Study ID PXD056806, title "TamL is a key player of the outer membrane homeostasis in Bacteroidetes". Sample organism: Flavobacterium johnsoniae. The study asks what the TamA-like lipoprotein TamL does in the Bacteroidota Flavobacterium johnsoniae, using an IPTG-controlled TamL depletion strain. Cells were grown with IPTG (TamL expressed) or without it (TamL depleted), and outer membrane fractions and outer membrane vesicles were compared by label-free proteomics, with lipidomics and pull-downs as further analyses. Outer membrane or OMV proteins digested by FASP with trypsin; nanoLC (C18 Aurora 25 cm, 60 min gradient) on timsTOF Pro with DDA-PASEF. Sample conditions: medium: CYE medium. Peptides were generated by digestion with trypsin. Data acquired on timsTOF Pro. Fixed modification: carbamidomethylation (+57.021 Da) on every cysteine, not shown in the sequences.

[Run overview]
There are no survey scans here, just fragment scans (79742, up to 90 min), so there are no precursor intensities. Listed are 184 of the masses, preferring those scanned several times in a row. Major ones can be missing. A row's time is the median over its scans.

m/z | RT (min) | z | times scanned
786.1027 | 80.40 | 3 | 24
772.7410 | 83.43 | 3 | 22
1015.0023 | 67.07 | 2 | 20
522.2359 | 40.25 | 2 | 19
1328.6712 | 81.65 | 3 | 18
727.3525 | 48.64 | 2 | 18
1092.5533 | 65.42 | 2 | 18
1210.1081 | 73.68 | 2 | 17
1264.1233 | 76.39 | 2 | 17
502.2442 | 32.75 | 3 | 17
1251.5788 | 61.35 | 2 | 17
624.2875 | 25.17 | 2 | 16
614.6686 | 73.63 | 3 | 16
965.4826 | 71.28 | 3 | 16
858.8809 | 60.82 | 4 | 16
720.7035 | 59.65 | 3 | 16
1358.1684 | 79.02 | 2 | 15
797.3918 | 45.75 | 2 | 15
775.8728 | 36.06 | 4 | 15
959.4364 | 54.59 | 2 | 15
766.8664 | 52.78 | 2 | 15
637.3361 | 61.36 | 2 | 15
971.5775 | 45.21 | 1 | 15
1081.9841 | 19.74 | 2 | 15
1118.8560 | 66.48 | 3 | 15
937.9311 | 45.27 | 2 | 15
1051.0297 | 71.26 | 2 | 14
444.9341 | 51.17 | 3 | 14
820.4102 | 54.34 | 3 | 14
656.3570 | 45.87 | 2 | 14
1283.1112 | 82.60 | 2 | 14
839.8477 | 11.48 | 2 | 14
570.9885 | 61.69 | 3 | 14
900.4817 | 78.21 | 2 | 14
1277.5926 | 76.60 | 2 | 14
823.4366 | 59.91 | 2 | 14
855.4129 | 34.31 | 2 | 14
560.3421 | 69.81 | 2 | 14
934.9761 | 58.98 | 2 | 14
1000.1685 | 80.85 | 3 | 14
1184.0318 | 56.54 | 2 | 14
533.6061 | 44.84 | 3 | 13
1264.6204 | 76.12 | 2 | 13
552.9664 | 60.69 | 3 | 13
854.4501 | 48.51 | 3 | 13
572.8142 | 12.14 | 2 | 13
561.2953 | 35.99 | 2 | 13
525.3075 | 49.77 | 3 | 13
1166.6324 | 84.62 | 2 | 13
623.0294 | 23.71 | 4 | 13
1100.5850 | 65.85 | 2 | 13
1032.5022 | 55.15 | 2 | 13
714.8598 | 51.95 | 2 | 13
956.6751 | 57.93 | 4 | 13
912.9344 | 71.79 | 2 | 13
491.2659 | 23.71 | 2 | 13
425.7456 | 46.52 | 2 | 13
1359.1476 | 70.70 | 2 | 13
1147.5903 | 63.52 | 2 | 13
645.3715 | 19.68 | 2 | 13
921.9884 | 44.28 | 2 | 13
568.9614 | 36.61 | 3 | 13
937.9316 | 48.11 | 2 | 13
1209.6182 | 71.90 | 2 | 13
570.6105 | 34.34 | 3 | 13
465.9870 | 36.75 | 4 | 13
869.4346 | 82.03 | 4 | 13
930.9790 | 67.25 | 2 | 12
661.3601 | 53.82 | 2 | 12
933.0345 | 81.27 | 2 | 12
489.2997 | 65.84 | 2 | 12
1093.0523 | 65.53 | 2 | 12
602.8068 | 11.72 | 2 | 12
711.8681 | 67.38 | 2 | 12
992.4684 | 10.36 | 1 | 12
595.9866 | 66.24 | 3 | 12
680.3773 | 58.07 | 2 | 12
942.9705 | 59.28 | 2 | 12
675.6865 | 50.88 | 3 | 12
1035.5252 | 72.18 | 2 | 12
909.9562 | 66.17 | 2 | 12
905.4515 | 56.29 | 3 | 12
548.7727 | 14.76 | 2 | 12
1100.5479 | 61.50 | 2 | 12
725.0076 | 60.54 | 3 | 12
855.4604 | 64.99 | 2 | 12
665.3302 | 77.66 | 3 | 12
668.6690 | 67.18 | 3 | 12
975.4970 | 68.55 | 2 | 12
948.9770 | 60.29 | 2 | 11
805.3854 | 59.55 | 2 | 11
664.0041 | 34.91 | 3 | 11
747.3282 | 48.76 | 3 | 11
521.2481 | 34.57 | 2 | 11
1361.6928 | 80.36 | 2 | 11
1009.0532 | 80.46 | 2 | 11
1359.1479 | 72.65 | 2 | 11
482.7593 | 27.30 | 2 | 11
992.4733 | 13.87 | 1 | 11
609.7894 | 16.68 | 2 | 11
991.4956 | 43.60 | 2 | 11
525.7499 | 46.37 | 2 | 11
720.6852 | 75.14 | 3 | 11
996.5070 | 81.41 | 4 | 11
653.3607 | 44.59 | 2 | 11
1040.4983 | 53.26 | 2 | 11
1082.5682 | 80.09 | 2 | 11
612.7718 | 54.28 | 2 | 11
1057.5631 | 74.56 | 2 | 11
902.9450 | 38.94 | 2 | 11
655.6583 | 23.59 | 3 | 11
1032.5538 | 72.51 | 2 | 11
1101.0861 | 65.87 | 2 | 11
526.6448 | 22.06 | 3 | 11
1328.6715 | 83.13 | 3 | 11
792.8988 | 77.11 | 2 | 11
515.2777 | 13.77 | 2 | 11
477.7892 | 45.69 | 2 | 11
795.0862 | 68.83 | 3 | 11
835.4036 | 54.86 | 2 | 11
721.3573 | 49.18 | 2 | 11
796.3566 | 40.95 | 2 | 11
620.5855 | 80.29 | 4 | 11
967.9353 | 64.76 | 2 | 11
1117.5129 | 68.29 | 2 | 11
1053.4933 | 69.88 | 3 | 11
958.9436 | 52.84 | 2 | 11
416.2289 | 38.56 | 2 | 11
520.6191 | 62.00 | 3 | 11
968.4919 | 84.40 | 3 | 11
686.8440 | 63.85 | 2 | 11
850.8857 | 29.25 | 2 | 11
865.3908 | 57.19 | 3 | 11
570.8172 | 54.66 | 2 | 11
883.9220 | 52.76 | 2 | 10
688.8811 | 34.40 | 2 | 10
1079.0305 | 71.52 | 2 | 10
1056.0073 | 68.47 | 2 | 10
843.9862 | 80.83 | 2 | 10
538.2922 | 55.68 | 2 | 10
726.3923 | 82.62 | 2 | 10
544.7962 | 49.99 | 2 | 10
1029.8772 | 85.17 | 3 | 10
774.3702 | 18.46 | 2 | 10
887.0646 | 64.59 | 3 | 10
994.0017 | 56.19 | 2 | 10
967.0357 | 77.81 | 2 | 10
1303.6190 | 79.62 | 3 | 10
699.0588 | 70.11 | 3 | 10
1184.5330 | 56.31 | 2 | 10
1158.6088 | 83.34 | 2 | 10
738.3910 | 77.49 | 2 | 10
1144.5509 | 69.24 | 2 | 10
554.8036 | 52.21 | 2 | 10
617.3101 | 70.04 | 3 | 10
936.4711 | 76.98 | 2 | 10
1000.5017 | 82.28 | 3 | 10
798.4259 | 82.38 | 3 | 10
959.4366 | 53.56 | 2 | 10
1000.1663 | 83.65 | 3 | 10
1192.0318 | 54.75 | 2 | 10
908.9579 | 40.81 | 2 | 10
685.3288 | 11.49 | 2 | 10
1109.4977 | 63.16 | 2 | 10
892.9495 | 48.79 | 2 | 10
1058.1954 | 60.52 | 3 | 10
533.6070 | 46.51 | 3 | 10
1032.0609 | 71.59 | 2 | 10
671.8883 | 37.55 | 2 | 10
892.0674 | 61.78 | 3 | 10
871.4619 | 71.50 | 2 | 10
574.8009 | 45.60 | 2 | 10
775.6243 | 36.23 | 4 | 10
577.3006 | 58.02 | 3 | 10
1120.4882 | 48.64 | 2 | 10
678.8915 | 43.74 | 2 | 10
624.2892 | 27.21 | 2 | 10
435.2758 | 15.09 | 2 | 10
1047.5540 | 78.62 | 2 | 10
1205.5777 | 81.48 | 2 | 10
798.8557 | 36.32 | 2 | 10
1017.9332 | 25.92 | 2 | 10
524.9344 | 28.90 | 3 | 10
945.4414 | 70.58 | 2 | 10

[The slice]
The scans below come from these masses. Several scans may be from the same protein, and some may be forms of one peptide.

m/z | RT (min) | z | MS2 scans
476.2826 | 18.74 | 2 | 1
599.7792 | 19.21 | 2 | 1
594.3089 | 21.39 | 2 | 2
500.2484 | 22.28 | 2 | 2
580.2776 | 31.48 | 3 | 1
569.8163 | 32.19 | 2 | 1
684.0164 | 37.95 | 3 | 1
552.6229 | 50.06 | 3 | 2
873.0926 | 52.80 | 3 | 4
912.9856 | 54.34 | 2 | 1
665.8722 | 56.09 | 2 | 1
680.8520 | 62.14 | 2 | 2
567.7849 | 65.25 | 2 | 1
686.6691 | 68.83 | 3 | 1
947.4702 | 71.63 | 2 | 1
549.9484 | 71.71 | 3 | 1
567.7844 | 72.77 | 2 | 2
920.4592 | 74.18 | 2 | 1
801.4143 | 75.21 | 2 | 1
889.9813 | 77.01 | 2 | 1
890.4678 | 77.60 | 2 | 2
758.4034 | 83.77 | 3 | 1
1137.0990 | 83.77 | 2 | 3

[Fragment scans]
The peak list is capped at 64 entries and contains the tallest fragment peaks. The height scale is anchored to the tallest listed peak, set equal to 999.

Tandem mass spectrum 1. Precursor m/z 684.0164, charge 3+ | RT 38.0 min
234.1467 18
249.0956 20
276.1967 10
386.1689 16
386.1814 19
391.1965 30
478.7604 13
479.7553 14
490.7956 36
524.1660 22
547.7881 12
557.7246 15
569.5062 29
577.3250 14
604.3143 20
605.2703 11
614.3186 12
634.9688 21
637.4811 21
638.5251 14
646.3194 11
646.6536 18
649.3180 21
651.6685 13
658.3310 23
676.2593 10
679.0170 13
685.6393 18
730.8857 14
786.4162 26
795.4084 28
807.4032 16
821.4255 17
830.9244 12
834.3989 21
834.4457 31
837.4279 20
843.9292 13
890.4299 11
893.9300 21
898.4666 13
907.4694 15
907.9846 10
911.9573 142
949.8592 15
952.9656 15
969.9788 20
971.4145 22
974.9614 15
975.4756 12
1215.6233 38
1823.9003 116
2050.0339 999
Candidate: LNYAEKDLEQNKPWSSK
P(correct): 90%
From: Xanthine dehydrogenase, molybdenum binding subunit apoprotein (Fjoh_4200, A5FC64)
Labelled peaks:
m/z 234.1467: y2
m/z 604.3143: y5
m/z 911.9573: y15++
m/z 646.3194: y16+++
m/z 391.1965: b3
m/z 834.3989: b7
m/z 478.7604: y8-H2O++
m/z 821.4255: y14-H2O++
m/z 2050.0339: prec
m/z 646.6536: y16+++ isotope

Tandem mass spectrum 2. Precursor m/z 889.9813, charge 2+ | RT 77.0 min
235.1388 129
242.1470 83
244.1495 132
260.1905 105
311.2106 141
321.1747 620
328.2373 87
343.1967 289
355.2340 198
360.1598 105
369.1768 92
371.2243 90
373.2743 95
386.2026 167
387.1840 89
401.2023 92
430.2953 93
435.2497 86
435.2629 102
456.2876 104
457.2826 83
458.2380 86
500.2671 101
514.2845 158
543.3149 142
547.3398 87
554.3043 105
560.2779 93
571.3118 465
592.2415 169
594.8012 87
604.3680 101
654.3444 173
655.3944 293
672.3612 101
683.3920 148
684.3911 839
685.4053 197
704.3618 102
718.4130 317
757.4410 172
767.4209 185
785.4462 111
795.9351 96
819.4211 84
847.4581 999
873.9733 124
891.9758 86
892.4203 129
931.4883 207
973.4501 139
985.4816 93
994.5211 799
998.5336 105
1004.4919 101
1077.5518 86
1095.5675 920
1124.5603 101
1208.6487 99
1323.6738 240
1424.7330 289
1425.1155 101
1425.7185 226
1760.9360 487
Candidate: GIAITDLTFENGLISSK
P(correct): 99%
From: Xanthine dehydrogenase, molybdenum binding subunit apoprotein (Fjoh_4200, A5FC64)
Labelled peaks:
m/z 321.1747: y3
m/z 547.3398: y5
m/z 604.3680: y6
m/z 718.4130: y7
m/z 847.4581: y8
m/z 994.5211: y9
m/z 1095.5675: y10
m/z 1208.6487: y11
m/z 1323.6738: y12
m/z 1424.7330: y13
m/z 242.1470: b3
m/z 355.2340: b4
m/z 456.2876: b5
m/z 571.3118: b6
m/z 684.3911: b7
m/z 785.4462: b8
m/z 1077.5518: y10-H2O
m/z 704.3618: y13-NH3++
m/z 795.9351: y15-H2O++
m/z 767.4209: b8-H2O
m/z 543.3149: a6
m/z 757.4410: a8
m/z 401.2023: internal AITD

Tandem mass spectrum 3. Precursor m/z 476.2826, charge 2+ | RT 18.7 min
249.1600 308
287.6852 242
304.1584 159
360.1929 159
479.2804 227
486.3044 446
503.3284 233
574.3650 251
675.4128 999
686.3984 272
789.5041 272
Candidate: YITASLKR
P(correct): 90%
From: Type I restriction enzyme endonuclease subunit (Fjoh_4396, A5FBL4)
Labelled peaks:
m/z 503.3284: y4
m/z 574.3650: y5
m/z 287.6852: y5++
m/z 675.4128: y6
m/z 486.3044: y4-NH3
m/z 360.1929: b3-H2O
m/z 249.1600: a2

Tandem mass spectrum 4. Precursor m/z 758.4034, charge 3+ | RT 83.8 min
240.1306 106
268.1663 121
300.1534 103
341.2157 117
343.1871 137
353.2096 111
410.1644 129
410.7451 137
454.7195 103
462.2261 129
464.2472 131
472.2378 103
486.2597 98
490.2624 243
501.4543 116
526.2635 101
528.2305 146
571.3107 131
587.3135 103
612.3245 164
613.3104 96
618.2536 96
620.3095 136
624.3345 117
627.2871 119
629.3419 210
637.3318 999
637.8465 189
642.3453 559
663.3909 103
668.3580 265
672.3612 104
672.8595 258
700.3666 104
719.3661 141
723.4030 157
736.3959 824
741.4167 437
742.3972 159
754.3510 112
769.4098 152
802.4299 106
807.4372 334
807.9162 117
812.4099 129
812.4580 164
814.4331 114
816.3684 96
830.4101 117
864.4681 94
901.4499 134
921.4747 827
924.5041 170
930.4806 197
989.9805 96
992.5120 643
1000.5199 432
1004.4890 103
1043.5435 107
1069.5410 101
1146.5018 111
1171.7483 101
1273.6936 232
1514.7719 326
Candidate: GLGETALVGMAPAIANAVFNATGK
P(correct): 90%
From: Xanthine dehydrogenase, molybdenum binding subunit apoprotein (Fjoh_4200, A5FC64)
Labelled peaks:
m/z 490.2624: y5
m/z 637.3318: y6
m/z 736.3959: y7
m/z 807.4372: y8
m/z 921.4747: y9
m/z 992.5120: y10
m/z 1273.6936: y13
m/z 672.8595: y14++
m/z 642.3453: b7
m/z 741.4167: b8
m/z 1000.5199: b11
m/z 620.3095: y6-NH3
m/z 719.3661: y7-NH3
m/z 1514.7719: y16-H2O
m/z 807.9162: y17-NH3++
m/z 864.4681: y18-NH3++
m/z 1043.5435: y22-NH3++
m/z 624.3345: b7-H2O
m/z 723.4030: b8-H2O
m/z 300.1534: internal LGE
m/z 341.2157: internal ALVG

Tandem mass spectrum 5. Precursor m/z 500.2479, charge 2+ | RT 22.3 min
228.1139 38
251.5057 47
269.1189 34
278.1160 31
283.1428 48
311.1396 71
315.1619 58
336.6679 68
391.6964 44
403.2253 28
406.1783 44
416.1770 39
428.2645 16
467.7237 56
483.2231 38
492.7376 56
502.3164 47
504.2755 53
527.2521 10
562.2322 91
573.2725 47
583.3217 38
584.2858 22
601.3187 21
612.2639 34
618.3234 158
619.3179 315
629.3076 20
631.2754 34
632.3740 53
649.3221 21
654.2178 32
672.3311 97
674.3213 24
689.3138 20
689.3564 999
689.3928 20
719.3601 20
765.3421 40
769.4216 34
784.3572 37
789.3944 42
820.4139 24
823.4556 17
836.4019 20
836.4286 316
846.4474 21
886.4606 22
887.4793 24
Candidate: YFANTVER
P(correct): 99%
From: Type I restriction enzyme endonuclease subunit (Fjoh_4396, A5FBL4)
Labelled peaks:
m/z 403.2253: y3
m/z 504.2755: y4
m/z 618.3234: y5
m/z 689.3564: y6
m/z 836.4286: y7
m/z 311.1396: b2
m/z 672.3311: y6-NH3
m/z 336.6679: y6-NH3++
m/z 283.1428: a2

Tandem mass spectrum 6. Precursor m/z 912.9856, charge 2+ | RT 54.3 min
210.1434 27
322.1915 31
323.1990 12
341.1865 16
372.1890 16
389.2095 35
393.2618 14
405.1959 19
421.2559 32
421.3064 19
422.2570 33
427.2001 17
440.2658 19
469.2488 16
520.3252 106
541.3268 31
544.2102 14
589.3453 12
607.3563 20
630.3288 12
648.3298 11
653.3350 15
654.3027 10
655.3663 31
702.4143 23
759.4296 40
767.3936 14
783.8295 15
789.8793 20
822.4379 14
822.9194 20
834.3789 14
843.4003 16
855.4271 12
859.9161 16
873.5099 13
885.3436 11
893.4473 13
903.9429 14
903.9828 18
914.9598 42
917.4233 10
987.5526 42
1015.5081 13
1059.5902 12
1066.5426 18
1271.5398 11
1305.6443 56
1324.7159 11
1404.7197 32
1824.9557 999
Candidate: LAHVVSCADIGTVINQK
P(correct): 99%
From: Xanthine dehydrogenase, molybdenum binding subunit apoprotein (Fjoh_4200, A5FC64)
Labelled peaks:
m/z 389.2095: y3
m/z 702.4143: y6
m/z 759.4296: y7
m/z 987.5526: y9
m/z 1305.6443: y12
m/z 653.3350: y12++
m/z 1404.7197: y13
m/z 322.1915: b3
m/z 421.2559: b4
m/z 520.3252: b5
m/z 607.3563: b6
m/z 767.3936: b7
m/z 1066.5426: b10
m/z 372.1890: y3-NH3
m/z 589.3453: b6-H2O
m/z 393.2618: a4
m/z 903.9828: prec-H2O++
m/z 1824.9557: prec

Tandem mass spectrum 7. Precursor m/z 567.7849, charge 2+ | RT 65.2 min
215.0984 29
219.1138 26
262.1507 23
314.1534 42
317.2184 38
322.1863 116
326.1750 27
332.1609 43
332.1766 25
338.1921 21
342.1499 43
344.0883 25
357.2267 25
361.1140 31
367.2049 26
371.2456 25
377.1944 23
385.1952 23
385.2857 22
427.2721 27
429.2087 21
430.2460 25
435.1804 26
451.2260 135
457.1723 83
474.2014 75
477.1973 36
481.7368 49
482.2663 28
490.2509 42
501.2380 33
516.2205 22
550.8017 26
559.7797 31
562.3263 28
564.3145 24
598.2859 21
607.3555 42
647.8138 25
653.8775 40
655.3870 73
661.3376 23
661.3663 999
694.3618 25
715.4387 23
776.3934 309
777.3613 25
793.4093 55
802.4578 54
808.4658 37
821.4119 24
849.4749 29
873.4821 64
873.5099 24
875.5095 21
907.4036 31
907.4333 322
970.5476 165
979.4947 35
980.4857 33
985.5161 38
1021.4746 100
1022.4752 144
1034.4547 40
Candidate: LNMDPIEFR
P(correct): 99%
From: Xanthine dehydrogenase, molybdenum binding subunit apoprotein (Fjoh_4200, A5FC64)
Labelled peaks:
m/z 322.1863: y2
m/z 451.2260: y3
m/z 564.3145: y4
m/z 661.3663: y5
m/z 776.3934: y6
m/z 907.4333: y7
m/z 1021.4746: y8
m/z 474.2014: b4
m/z 342.1499: b3-NH3
m/z 457.1723: b4-NH3
Probably co-isolated: YPAFGNLVPR/2 at m/z 567.31, with b3 332.1609, y6 655.3870, y7 802.4578, y9 970.5476

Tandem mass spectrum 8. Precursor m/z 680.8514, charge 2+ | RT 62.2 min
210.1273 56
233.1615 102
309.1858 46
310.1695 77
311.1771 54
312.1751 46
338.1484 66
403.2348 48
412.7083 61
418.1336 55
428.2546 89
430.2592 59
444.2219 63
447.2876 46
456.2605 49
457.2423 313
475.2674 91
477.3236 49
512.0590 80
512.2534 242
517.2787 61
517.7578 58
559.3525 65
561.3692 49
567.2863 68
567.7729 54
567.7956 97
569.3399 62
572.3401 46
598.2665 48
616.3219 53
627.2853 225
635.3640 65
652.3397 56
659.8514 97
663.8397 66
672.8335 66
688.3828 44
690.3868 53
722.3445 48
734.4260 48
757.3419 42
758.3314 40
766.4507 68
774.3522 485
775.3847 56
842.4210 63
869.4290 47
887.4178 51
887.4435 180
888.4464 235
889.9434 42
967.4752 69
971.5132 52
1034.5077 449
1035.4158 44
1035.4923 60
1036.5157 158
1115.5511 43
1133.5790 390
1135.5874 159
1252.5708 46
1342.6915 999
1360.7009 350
Candidate: QVVFIFDEAHR
P(correct): 99%
From: Type I restriction enzyme endonuclease subunit (Fjoh_4396, A5FBL4)
Labelled peaks:
m/z 312.1751: y2
m/z 512.2534: y4
m/z 627.2853: y5
m/z 774.3522: y6
m/z 887.4435: y7
m/z 444.2219: y7++
m/z 1034.5077: y8
m/z 517.7578: y8++
m/z 1133.5790: y9
m/z 567.2863: y9++
m/z 734.4260: b6
m/z 869.4290: y7-H2O
m/z 1115.5511: y9-H2O
m/z 210.1273: b2-H2O
m/z 456.2605: b4-H2O
m/z 457.2423: b4-NH3
m/z 569.3399: b5-H2O
m/z 1360.7009: prec
m/z 338.1484: internal EAH

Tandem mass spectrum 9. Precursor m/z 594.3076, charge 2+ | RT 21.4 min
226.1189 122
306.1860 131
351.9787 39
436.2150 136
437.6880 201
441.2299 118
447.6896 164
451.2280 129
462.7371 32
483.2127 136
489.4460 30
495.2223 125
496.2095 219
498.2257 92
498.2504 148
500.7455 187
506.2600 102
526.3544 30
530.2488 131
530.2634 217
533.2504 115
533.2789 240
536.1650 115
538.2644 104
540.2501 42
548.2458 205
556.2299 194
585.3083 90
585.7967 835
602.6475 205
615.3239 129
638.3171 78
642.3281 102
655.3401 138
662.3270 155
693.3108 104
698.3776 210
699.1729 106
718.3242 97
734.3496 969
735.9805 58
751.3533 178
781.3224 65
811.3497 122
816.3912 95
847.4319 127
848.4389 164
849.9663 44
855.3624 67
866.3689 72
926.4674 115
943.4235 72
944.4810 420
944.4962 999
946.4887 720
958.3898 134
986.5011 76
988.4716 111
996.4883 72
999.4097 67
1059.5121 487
Candidate: KDPISNPMGTK
P(correct): 99%
From: Xanthine dehydrogenase, molybdenum binding subunit apoprotein (Fjoh_4200, A5FC64)
Labelled peaks:
m/z 436.2150: y4
m/z 533.2789: y5
m/z 734.3496: y7
m/z 847.4319: y8
m/z 944.4810: y9
m/z 1059.5121: y10
m/z 530.2634: y10++
m/z 655.3401: b6
m/z 926.4674: y9-H2O
m/z 226.1189: b2-H2O
m/z 638.3171: b6-NH3
m/z 585.3083: prec-H2O++
m/z 585.7967: prec-NH3++

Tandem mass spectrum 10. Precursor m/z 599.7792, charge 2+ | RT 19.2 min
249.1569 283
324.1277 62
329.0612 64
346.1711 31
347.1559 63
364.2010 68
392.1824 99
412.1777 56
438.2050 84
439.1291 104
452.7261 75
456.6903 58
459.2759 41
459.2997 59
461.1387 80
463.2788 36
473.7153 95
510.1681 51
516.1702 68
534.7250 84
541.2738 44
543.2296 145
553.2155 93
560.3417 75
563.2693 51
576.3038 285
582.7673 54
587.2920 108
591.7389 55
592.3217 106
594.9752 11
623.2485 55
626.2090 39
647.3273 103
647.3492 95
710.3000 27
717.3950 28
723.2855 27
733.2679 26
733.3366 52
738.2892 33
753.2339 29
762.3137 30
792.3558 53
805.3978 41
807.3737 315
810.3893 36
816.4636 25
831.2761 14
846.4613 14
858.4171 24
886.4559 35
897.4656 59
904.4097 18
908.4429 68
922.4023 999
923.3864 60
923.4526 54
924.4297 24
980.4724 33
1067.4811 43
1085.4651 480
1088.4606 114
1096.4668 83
Candidate: IYDCANVSTR
P(correct): 99%
From: Xanthine dehydrogenase, molybdenum binding subunit apoprotein (Fjoh_4200, A5FC64)
Labelled peaks:
m/z 576.3038: y5
m/z 647.3492: y6
m/z 807.3737: y7
m/z 922.4023: y8
m/z 1085.4651: y9
m/z 543.2296: y9++
m/z 392.1824: b3
m/z 623.2485: b5
m/z 923.3864: b8
m/z 346.1711: y3-NH3
m/z 904.4097: y8-H2O
m/z 534.7250: y9-NH3++
m/z 249.1569: a2
m/z 439.1291: internal YDC

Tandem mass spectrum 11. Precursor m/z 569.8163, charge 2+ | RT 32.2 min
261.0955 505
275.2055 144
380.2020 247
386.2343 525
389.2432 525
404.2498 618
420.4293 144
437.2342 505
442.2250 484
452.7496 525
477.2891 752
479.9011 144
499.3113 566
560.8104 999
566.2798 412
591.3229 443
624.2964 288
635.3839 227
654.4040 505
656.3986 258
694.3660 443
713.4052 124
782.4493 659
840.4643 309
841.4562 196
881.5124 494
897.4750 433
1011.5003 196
Candidate: QEVFFVNKK
P(correct): 99%
From: Xanthine dehydrogenase, molybdenum binding subunit apoprotein (Fjoh_4200, A5FC64)
Labelled peaks:
m/z 275.2055: y2
m/z 389.2432: y3
m/z 635.3839: y5
m/z 782.4493: y6
m/z 881.5124: y7
m/z 560.8104: prec-H2O++

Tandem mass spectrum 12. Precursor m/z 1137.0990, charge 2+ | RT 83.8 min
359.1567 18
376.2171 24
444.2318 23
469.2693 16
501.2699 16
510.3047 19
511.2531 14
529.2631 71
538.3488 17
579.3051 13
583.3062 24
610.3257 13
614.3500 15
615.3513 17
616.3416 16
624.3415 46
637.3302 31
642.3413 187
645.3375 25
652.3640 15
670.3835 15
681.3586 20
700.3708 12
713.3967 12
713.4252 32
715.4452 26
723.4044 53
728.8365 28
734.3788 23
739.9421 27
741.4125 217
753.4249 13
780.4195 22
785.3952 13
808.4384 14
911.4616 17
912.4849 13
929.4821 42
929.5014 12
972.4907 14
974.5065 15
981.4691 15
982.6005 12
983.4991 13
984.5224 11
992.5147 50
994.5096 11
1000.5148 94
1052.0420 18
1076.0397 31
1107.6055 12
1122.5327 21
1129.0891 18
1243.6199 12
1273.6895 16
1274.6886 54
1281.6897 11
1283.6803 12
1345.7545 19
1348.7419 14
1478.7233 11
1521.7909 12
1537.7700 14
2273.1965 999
The same neutral mass as scan 4, in a different charge state and at about the same time. The peaks in common include that scan's b7, b8, b11, y6, y10 and y13.
Candidate: GLGETALVGMAPAIANAVFNATGK
P(correct): 90%
From: Xanthine dehydrogenase, molybdenum binding subunit apoprotein (Fjoh_4200, A5FC64)
Labelled peaks:
m/z 376.2171: y4
m/z 637.3302: y6
m/z 992.5147: y10
m/z 1273.6895: y13
m/z 1052.0420: y22++
m/z 529.2631: b6
m/z 642.3413: b7
m/z 741.4125: b8
m/z 929.4821: b10
m/z 1000.5148: b11
m/z 1281.6897: b14
m/z 974.5065: y10-H2O
m/z 511.2531: b6-H2O
m/z 624.3415: b7-H2O
m/z 723.4044: b8-H2O
m/z 780.4195: b9-H2O
m/z 911.4616: b10-H2O
m/z 501.2699: a6
m/z 614.3500: a7
m/z 2273.1965: prec
m/z 359.1567: internal GETA

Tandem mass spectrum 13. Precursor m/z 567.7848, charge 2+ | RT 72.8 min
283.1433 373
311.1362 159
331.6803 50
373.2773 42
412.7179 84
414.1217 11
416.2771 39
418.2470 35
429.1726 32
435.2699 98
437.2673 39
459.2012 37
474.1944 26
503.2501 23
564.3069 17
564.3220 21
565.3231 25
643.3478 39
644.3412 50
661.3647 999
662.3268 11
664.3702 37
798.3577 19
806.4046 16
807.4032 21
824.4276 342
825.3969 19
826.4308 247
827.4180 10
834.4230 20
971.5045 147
Same precursor as scan 7, but 8 min later. Recurring here: that scan's b4, y4 and y5.
Candidate: LNMDPIEFR
P(correct): 85%
Next best: other (15%)
From: Xanthine dehydrogenase, molybdenum binding subunit apoprotein (Fjoh_4200, A5FC64)
Labelled peaks:
m/z 564.3069: y4
m/z 661.3647: y5
m/z 474.1944: b4
m/z 643.3478: y5-H2O
m/z 644.3412: y5-NH3

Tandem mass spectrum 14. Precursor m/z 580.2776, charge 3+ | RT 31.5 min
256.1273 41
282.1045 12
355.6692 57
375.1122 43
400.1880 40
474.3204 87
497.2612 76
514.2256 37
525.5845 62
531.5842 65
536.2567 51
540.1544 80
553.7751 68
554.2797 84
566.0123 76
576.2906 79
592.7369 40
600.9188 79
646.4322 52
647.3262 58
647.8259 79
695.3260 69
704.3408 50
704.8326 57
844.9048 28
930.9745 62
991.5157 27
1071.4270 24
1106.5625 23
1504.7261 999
Candidate: FSPDSVN[+0.9840]GSDSTAGLKR
P(correct): 60%
Next best: other (40%)
From: Type I restriction enzyme endonuclease subunit (Fjoh_4396, A5FBL4), if the peptide is right
Labelled peaks:
m/z 991.5157: y10
m/z 553.7751: y11++
m/z 704.3408: y14++
m/z 1504.7261: y15
m/z 695.3260: y14-H2O++
m/z 375.1122: internal N[+0.9840]GSD
m/z 554.2797: y11++ isotope

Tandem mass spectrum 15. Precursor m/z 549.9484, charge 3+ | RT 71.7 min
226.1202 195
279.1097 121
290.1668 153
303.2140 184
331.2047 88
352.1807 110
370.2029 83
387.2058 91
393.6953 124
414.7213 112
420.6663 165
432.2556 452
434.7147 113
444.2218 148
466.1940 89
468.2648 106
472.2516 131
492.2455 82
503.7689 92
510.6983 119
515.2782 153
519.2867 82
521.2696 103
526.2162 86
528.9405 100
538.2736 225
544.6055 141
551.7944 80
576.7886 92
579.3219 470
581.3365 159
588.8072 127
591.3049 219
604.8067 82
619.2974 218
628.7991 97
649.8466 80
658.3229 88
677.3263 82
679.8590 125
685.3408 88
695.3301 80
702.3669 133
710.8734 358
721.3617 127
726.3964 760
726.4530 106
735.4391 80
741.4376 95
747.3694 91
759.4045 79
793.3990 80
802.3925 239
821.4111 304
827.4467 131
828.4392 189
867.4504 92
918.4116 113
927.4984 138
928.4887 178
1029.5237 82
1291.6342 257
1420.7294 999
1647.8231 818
Candidate: DLKDFTTTFFEKR
P(correct): 99%
From: Type I restriction enzyme endonuclease subunit (Fjoh_4396, A5FBL4)
Labelled peaks:
m/z 303.2140: y2
m/z 432.2556: y3
m/z 579.3219: y4
m/z 290.1668: y4++
m/z 726.3964: y5
m/z 827.4467: y6
m/z 928.4887: y7
m/z 1029.5237: y8
m/z 515.2782: y8++
m/z 588.8072: y9++
m/z 1291.6342: y10
m/z 619.2974: b5
m/z 821.4111: b7
m/z 492.2455: internal KDFT

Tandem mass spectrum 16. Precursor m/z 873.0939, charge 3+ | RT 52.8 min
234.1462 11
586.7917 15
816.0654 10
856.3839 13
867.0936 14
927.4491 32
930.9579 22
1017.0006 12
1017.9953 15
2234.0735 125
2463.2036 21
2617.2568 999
Candidate: GPTQGGSATTSSVGSAVHDSCNLLVSK
P(correct): 60%
Next best: other (40%)
From: Xanthine dehydrogenase, molybdenum binding subunit apoprotein (Fjoh_4200, A5FC64), if the peptide is right
Labelled peaks:
m/z 234.1462: y2
m/z 586.7917: y10++
m/z 930.9579: y18++
m/z 1017.0006: y20++
m/z 2234.0735: y23
m/z 2463.2036: y25
m/z 867.0936: prec-H2O+++
m/z 2617.2568: prec

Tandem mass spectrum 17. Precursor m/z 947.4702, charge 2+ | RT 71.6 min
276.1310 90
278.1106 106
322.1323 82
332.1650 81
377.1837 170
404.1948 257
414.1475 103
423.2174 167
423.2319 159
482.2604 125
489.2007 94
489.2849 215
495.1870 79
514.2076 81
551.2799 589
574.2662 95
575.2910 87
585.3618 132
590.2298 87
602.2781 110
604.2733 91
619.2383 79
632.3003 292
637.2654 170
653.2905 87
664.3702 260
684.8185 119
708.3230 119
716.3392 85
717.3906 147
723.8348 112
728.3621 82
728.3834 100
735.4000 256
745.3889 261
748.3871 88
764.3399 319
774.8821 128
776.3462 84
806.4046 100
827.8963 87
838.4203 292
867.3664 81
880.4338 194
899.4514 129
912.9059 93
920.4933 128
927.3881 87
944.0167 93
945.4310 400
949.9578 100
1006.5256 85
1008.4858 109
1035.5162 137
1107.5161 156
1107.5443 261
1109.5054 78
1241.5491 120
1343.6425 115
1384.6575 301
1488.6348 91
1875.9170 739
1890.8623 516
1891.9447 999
Candidate: AFQGIDLNDGQAIQEFK
P(correct): 99%
From: Type I restriction enzyme endonuclease subunit (Fjoh_4396, A5FBL4)
Labelled peaks:
m/z 423.2174: y3
m/z 551.2799: y4
m/z 664.3702: y5
m/z 735.4000: y6
m/z 920.4933: y8
m/z 1035.5162: y9
m/z 575.2910: y10++
m/z 838.4203: y15++
m/z 404.1948: b4
m/z 632.3003: b6
m/z 745.3889: b7
m/z 1343.6425: b13
m/z 717.3906: y6-H2O
m/z 728.3621: b7-NH3

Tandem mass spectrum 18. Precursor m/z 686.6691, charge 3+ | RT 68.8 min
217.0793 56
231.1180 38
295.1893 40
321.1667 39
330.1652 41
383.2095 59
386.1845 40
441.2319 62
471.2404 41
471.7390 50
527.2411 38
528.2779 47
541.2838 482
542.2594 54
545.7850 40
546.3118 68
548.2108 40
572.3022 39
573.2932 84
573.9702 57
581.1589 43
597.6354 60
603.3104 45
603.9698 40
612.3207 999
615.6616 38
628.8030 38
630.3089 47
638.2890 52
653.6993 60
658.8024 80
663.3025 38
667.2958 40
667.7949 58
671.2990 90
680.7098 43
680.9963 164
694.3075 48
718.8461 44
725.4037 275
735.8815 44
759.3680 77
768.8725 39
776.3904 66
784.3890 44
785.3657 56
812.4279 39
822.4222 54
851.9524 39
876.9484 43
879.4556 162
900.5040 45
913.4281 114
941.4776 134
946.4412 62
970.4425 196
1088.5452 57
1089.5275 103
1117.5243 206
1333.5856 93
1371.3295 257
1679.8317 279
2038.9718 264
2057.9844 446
Candidate: SYKEYLEGFTDIATGHAR
P(correct): 99%
From: Type I restriction enzyme endonuclease subunit (Fjoh_4396, A5FBL4)
Labelled peaks:
m/z 383.2095: y3
m/z 541.2838: y5
m/z 612.3207: y6
m/z 725.4037: y7
m/z 941.4776: y9
m/z 471.2404: y9++
m/z 1088.5452: y10
m/z 573.2932: y11++
m/z 1679.8317: y15
m/z 671.2990: b5
m/z 784.3890: b6
m/z 913.4281: b7
m/z 970.4425: b8
m/z 1117.5243: b9
m/z 1333.5856: b11
m/z 667.2958: b11++
m/z 759.3680: b13++
m/z 822.4222: y8-H2O
m/z 628.8030: y12-H2O++
m/z 1089.5275: a9
m/z 680.9963: prec-NH3+++
m/z 2057.9844: prec
m/z 217.0793: internal TD
m/z 330.1652: internal TDI
m/z 667.7949: b11++ isotope

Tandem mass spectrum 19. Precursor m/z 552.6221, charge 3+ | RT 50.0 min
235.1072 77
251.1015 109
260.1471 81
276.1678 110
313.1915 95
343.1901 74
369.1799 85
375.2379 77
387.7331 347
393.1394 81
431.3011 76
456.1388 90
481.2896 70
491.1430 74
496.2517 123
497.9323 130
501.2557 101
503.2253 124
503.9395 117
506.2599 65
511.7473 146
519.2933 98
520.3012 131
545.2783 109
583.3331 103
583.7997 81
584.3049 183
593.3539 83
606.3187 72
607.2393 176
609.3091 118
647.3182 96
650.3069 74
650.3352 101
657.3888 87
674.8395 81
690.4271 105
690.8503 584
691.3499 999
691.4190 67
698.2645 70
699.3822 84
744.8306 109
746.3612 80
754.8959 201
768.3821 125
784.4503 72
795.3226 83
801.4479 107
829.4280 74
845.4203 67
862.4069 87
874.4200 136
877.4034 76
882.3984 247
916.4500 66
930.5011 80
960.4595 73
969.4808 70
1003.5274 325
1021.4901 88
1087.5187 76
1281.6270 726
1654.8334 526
Candidate: FKVDYNDVRPQFK
P(correct): 99%
From: Type I restriction enzyme endonuclease subunit (Fjoh_4396, A5FBL4)
Labelled peaks:
m/z 519.2933: y4
m/z 260.1471: y4++
m/z 387.7331: y6++
m/z 1003.5274: y8
m/z 583.7997: y9++
m/z 1281.6270: y10
m/z 690.8503: y11++
m/z 754.8959: y12++
m/z 276.1678: b2
m/z 375.2379: b3
m/z 882.3984: b7
m/z 746.3612: b12-H2O++
m/z 393.1394: internal DYN
m/z 481.2896: internal VRPQ
m/z 506.2599: internal KVDY

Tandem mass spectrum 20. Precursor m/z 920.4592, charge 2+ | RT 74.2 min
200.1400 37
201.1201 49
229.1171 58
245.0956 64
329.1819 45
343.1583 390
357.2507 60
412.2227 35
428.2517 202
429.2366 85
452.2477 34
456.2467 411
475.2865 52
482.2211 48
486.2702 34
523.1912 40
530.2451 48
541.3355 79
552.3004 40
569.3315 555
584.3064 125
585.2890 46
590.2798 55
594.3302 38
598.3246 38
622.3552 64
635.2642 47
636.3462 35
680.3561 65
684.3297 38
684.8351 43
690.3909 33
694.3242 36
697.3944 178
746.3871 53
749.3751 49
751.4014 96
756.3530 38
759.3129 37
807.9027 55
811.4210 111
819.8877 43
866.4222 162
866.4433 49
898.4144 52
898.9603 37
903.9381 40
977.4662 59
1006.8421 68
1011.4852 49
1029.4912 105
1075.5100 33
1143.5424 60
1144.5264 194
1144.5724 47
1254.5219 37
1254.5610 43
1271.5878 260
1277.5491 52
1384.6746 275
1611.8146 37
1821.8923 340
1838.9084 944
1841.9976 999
Candidate: VENILQNYDEFTNLK
P(correct): 99%
From: Type I restriction enzyme endonuclease subunit (Fjoh_4396, A5FBL4)
Labelled peaks:
m/z 475.2865: y4
m/z 622.3552: y5
m/z 751.4014: y6
m/z 866.4222: y7
m/z 1029.4912: y8
m/z 1143.5424: y9
m/z 1271.5878: y10
m/z 1384.6746: y11
m/z 749.3751: y12++
m/z 1611.8146: y13
m/z 229.1171: b2
m/z 343.1583: b3
m/z 456.2467: b4
m/z 569.3315: b5
m/z 697.3944: b6
m/z 811.4210: b7
m/z 1011.4852: y8-H2O
m/z 1254.5610: y10-NH3
m/z 684.3297: y11-NH3++
m/z 552.3004: b5-NH3
m/z 680.3561: b6-NH3
m/z 201.1201: a2
m/z 428.2517: a4
m/z 541.3355: a5
m/z 329.1819: internal TNL
m/z 684.8351: y11-NH3++ isotope

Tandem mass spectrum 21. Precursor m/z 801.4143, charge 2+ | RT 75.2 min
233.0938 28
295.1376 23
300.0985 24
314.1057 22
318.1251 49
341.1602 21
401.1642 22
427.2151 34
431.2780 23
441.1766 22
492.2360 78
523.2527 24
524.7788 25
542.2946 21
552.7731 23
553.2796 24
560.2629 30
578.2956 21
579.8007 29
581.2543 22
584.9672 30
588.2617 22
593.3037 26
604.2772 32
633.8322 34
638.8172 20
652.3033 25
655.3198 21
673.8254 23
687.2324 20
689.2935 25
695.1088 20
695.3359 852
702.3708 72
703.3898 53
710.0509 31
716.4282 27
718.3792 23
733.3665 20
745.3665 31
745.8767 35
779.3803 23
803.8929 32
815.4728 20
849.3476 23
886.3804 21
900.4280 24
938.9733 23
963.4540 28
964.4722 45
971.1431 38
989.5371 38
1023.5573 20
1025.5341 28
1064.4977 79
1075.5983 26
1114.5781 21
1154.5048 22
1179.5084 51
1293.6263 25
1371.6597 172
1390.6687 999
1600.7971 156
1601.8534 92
Candidate: IVPLDTCTPIWMR
P(correct): 99%
From: Xanthine dehydrogenase, molybdenum binding subunit apoprotein (Fjoh_4200, A5FC64)
Labelled peaks:
m/z 492.2360: y3
m/z 702.3708: y5
m/z 963.4540: y7
m/z 1064.4977: y8
m/z 1179.5084: y9
m/z 695.3359: y11++
m/z 581.2543: y9-H2O++
m/z 1371.6597: y11-H2O
m/z 427.2151: internal PLDT

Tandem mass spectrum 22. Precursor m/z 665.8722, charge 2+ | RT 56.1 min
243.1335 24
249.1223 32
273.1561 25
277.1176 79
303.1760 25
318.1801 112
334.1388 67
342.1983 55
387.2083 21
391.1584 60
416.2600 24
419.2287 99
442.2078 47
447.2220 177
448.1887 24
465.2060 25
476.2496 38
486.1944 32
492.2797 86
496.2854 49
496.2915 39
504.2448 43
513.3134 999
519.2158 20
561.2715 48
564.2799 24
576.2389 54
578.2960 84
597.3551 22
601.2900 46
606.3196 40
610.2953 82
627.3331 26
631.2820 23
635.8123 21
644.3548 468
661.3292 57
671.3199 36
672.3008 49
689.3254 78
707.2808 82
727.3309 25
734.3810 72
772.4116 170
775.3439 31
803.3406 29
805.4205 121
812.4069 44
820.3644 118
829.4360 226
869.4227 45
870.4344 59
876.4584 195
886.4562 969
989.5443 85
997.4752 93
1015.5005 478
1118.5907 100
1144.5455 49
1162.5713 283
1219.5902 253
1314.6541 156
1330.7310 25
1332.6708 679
Candidate: VLELAAQNPTFK
P(correct): 90%
From: Xanthine dehydrogenase, molybdenum binding subunit apoprotein (Fjoh_4200, A5FC64)
Labelled peaks:
m/z 492.2797: y4
m/z 606.3196: y5
m/z 734.3810: y6
m/z 805.4205: y7
m/z 876.4584: y8
m/z 989.5443: y9
m/z 1118.5907: y10
m/z 342.1983: b3
m/z 597.3551: b6
m/z 1330.7310: prec
Probably co-isolated: IGFEGGQMPLQR/2 at m/z 666.84, with y2 303.1760, b3 318.1801, y3 416.2600, b4 447.2220, b5 504.2448, y4 513.3134, y5 644.3548, b7 689.3254, y6 772.4116, b8 820.3644, y7 829.4360, y8 886.4562, y9 1015.5005, y10 1162.5713, y11 1219.5902

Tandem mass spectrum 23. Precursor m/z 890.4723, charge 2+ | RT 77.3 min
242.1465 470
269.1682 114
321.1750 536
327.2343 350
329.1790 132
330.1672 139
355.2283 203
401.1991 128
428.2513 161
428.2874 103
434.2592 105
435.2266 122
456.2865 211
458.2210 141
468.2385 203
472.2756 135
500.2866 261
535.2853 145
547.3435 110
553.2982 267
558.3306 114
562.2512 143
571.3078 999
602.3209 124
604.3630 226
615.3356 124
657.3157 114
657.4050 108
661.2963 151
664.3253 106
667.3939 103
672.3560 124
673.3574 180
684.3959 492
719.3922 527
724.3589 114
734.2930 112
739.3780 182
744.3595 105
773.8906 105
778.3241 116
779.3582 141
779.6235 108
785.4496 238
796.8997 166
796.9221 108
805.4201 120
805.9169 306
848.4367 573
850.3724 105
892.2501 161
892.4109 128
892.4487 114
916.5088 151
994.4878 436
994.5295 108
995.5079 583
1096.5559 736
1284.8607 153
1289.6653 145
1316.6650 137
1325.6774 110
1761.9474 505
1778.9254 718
Against scan 2, this peptide measures about 0.98 Da heavier. Shared peaks include that scan's b4, b5, b6, b7, b8, y3, y5 and y6. Moved by the same mass: that scan's y7 to 719.3922, y8 to 848.4367, y9 to 995.5079, y10 to 1096.5559.
Candidate: GIAITDLTFEN[+0.9840]GLISSK
P(correct): 99%
From: Xanthine dehydrogenase, molybdenum binding subunit apoprotein (Fjoh_4200, A5FC64)
Labelled peaks:
m/z 321.1750: y3
m/z 434.2592: y4
m/z 547.3435: y5
m/z 604.3630: y6
m/z 719.3922: y7
m/z 848.4367: y8
m/z 995.5079: y9
m/z 1096.5559: y10
m/z 805.4201: y15++
m/z 242.1465: b3
m/z 355.2283: b4
m/z 456.2865: b5
m/z 571.3078: b6
m/z 684.3959: b7
m/z 785.4496: b8
m/z 796.8997: y15-NH3++
m/z 553.2982: b6-H2O
m/z 428.2874: a5
m/z 330.1672: internal ITD

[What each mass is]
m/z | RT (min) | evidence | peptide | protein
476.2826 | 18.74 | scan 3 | YITASLKR | Type I restriction enzyme endonuclease subunit (A5FBL4)
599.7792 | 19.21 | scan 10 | IYDCANVSTR | Xanthine dehydrogenase, molybdenum binding subunit apoprotein (A5FC64)
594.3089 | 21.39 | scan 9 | KDPISNPMGTK | Xanthine dehydrogenase, molybdenum binding subunit apoprotein (A5FC64)
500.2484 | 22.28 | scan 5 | YFANTVER | Type I restriction enzyme endonuclease subunit (A5FBL4)
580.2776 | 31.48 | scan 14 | FSPDSVN[+0.9840]GSDSTAGLKR (uncertain) | Type I restriction enzyme endonuclease subunit (A5FBL4), if the peptide is right
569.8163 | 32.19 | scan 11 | QEVFFVNKK | Xanthine dehydrogenase, molybdenum binding subunit apoprotein (A5FC64)
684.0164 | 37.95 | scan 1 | LNYAEKDLEQNKPWSSK | Xanthine dehydrogenase, molybdenum binding subunit apoprotein (A5FC64)
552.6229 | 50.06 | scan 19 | FKVDYNDVRPQFK | Type I restriction enzyme endonuclease subunit (A5FBL4)
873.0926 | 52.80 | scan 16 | GPTQGGSATTSSVGSAVHDSCNLLVSK (uncertain) | Xanthine dehydrogenase, molybdenum binding subunit apoprotein (A5FC64), if the peptide is right
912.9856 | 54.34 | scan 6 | LAHVVSCADIGTVINQK | Xanthine dehydrogenase, molybdenum binding subunit apoprotein (A5FC64)
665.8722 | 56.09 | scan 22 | VLELAAQNPTFK | Xanthine dehydrogenase, molybdenum binding subunit apoprotein (A5FC64)
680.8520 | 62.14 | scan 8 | QVVFIFDEAHR | Type I restriction enzyme endonuclease subunit (A5FBL4)
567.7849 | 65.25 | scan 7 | LNMDPIEFR | Xanthine dehydrogenase, molybdenum binding subunit apoprotein (A5FC64)
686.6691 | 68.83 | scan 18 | SYKEYLEGFTDIATGHAR | Type I restriction enzyme endonuclease subunit (A5FBL4)
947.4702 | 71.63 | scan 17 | AFQGIDLNDGQAIQEFK | Type I restriction enzyme endonuclease subunit (A5FBL4)
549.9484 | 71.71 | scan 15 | DLKDFTTTFFEKR | Type I restriction enzyme endonuclease subunit (A5FBL4)
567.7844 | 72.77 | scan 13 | LNMDPIEFR | Xanthine dehydrogenase, molybdenum binding subunit apoprotein (A5FC64)
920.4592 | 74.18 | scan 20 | VENILQNYDEFTNLK | Type I restriction enzyme endonuclease subunit (A5FBL4)
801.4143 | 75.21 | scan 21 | IVPLDTCTPIWMR | Xanthine dehydrogenase, molybdenum binding subunit apoprotein (A5FC64)
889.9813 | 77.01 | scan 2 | GIAITDLTFENGLISSK | Xanthine dehydrogenase, molybdenum binding subunit apoprotein (A5FC64)
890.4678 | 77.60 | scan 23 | GIAITDLTFEN[+0.9840]GLISSK | Xanthine dehydrogenase, molybdenum binding subunit apoprotein (A5FC64)
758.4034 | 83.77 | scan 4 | GLGETALVGMAPAIANAVFNATGK | Xanthine dehydrogenase, molybdenum binding subunit apoprotein (A5FC64)
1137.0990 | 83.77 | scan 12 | GLGETALVGMAPAIANAVFNATGK | Xanthine dehydrogenase, molybdenum binding subunit apoprotein (A5FC64)

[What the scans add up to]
- Scans 1, 2, 4, 6, 7, 9, 10, 11, 12, 13, 21, 22 and 23: 10 peptides of Xanthine dehydrogenase, molybdenum binding subunit apoprotein (Fjoh_4200, A5FC64). These scans cover residues 318-327, 330-342, 364-372, 374-390, 521-549, 608-624 and 674-716 of its 733 residues. Scan 16 may belong here too.
- Scans 3, 5, 8, 15, 17, 18, 19 and 20: 8 peptides of Type I restriction enzyme endonuclease subunit (Fjoh_4396, A5FBL4). These scans cover residues 216-223, 244-256, 407-417, 481-493, 732-749, 788-819 and 982-989 of its 1038 residues. Scan 14 may belong here too.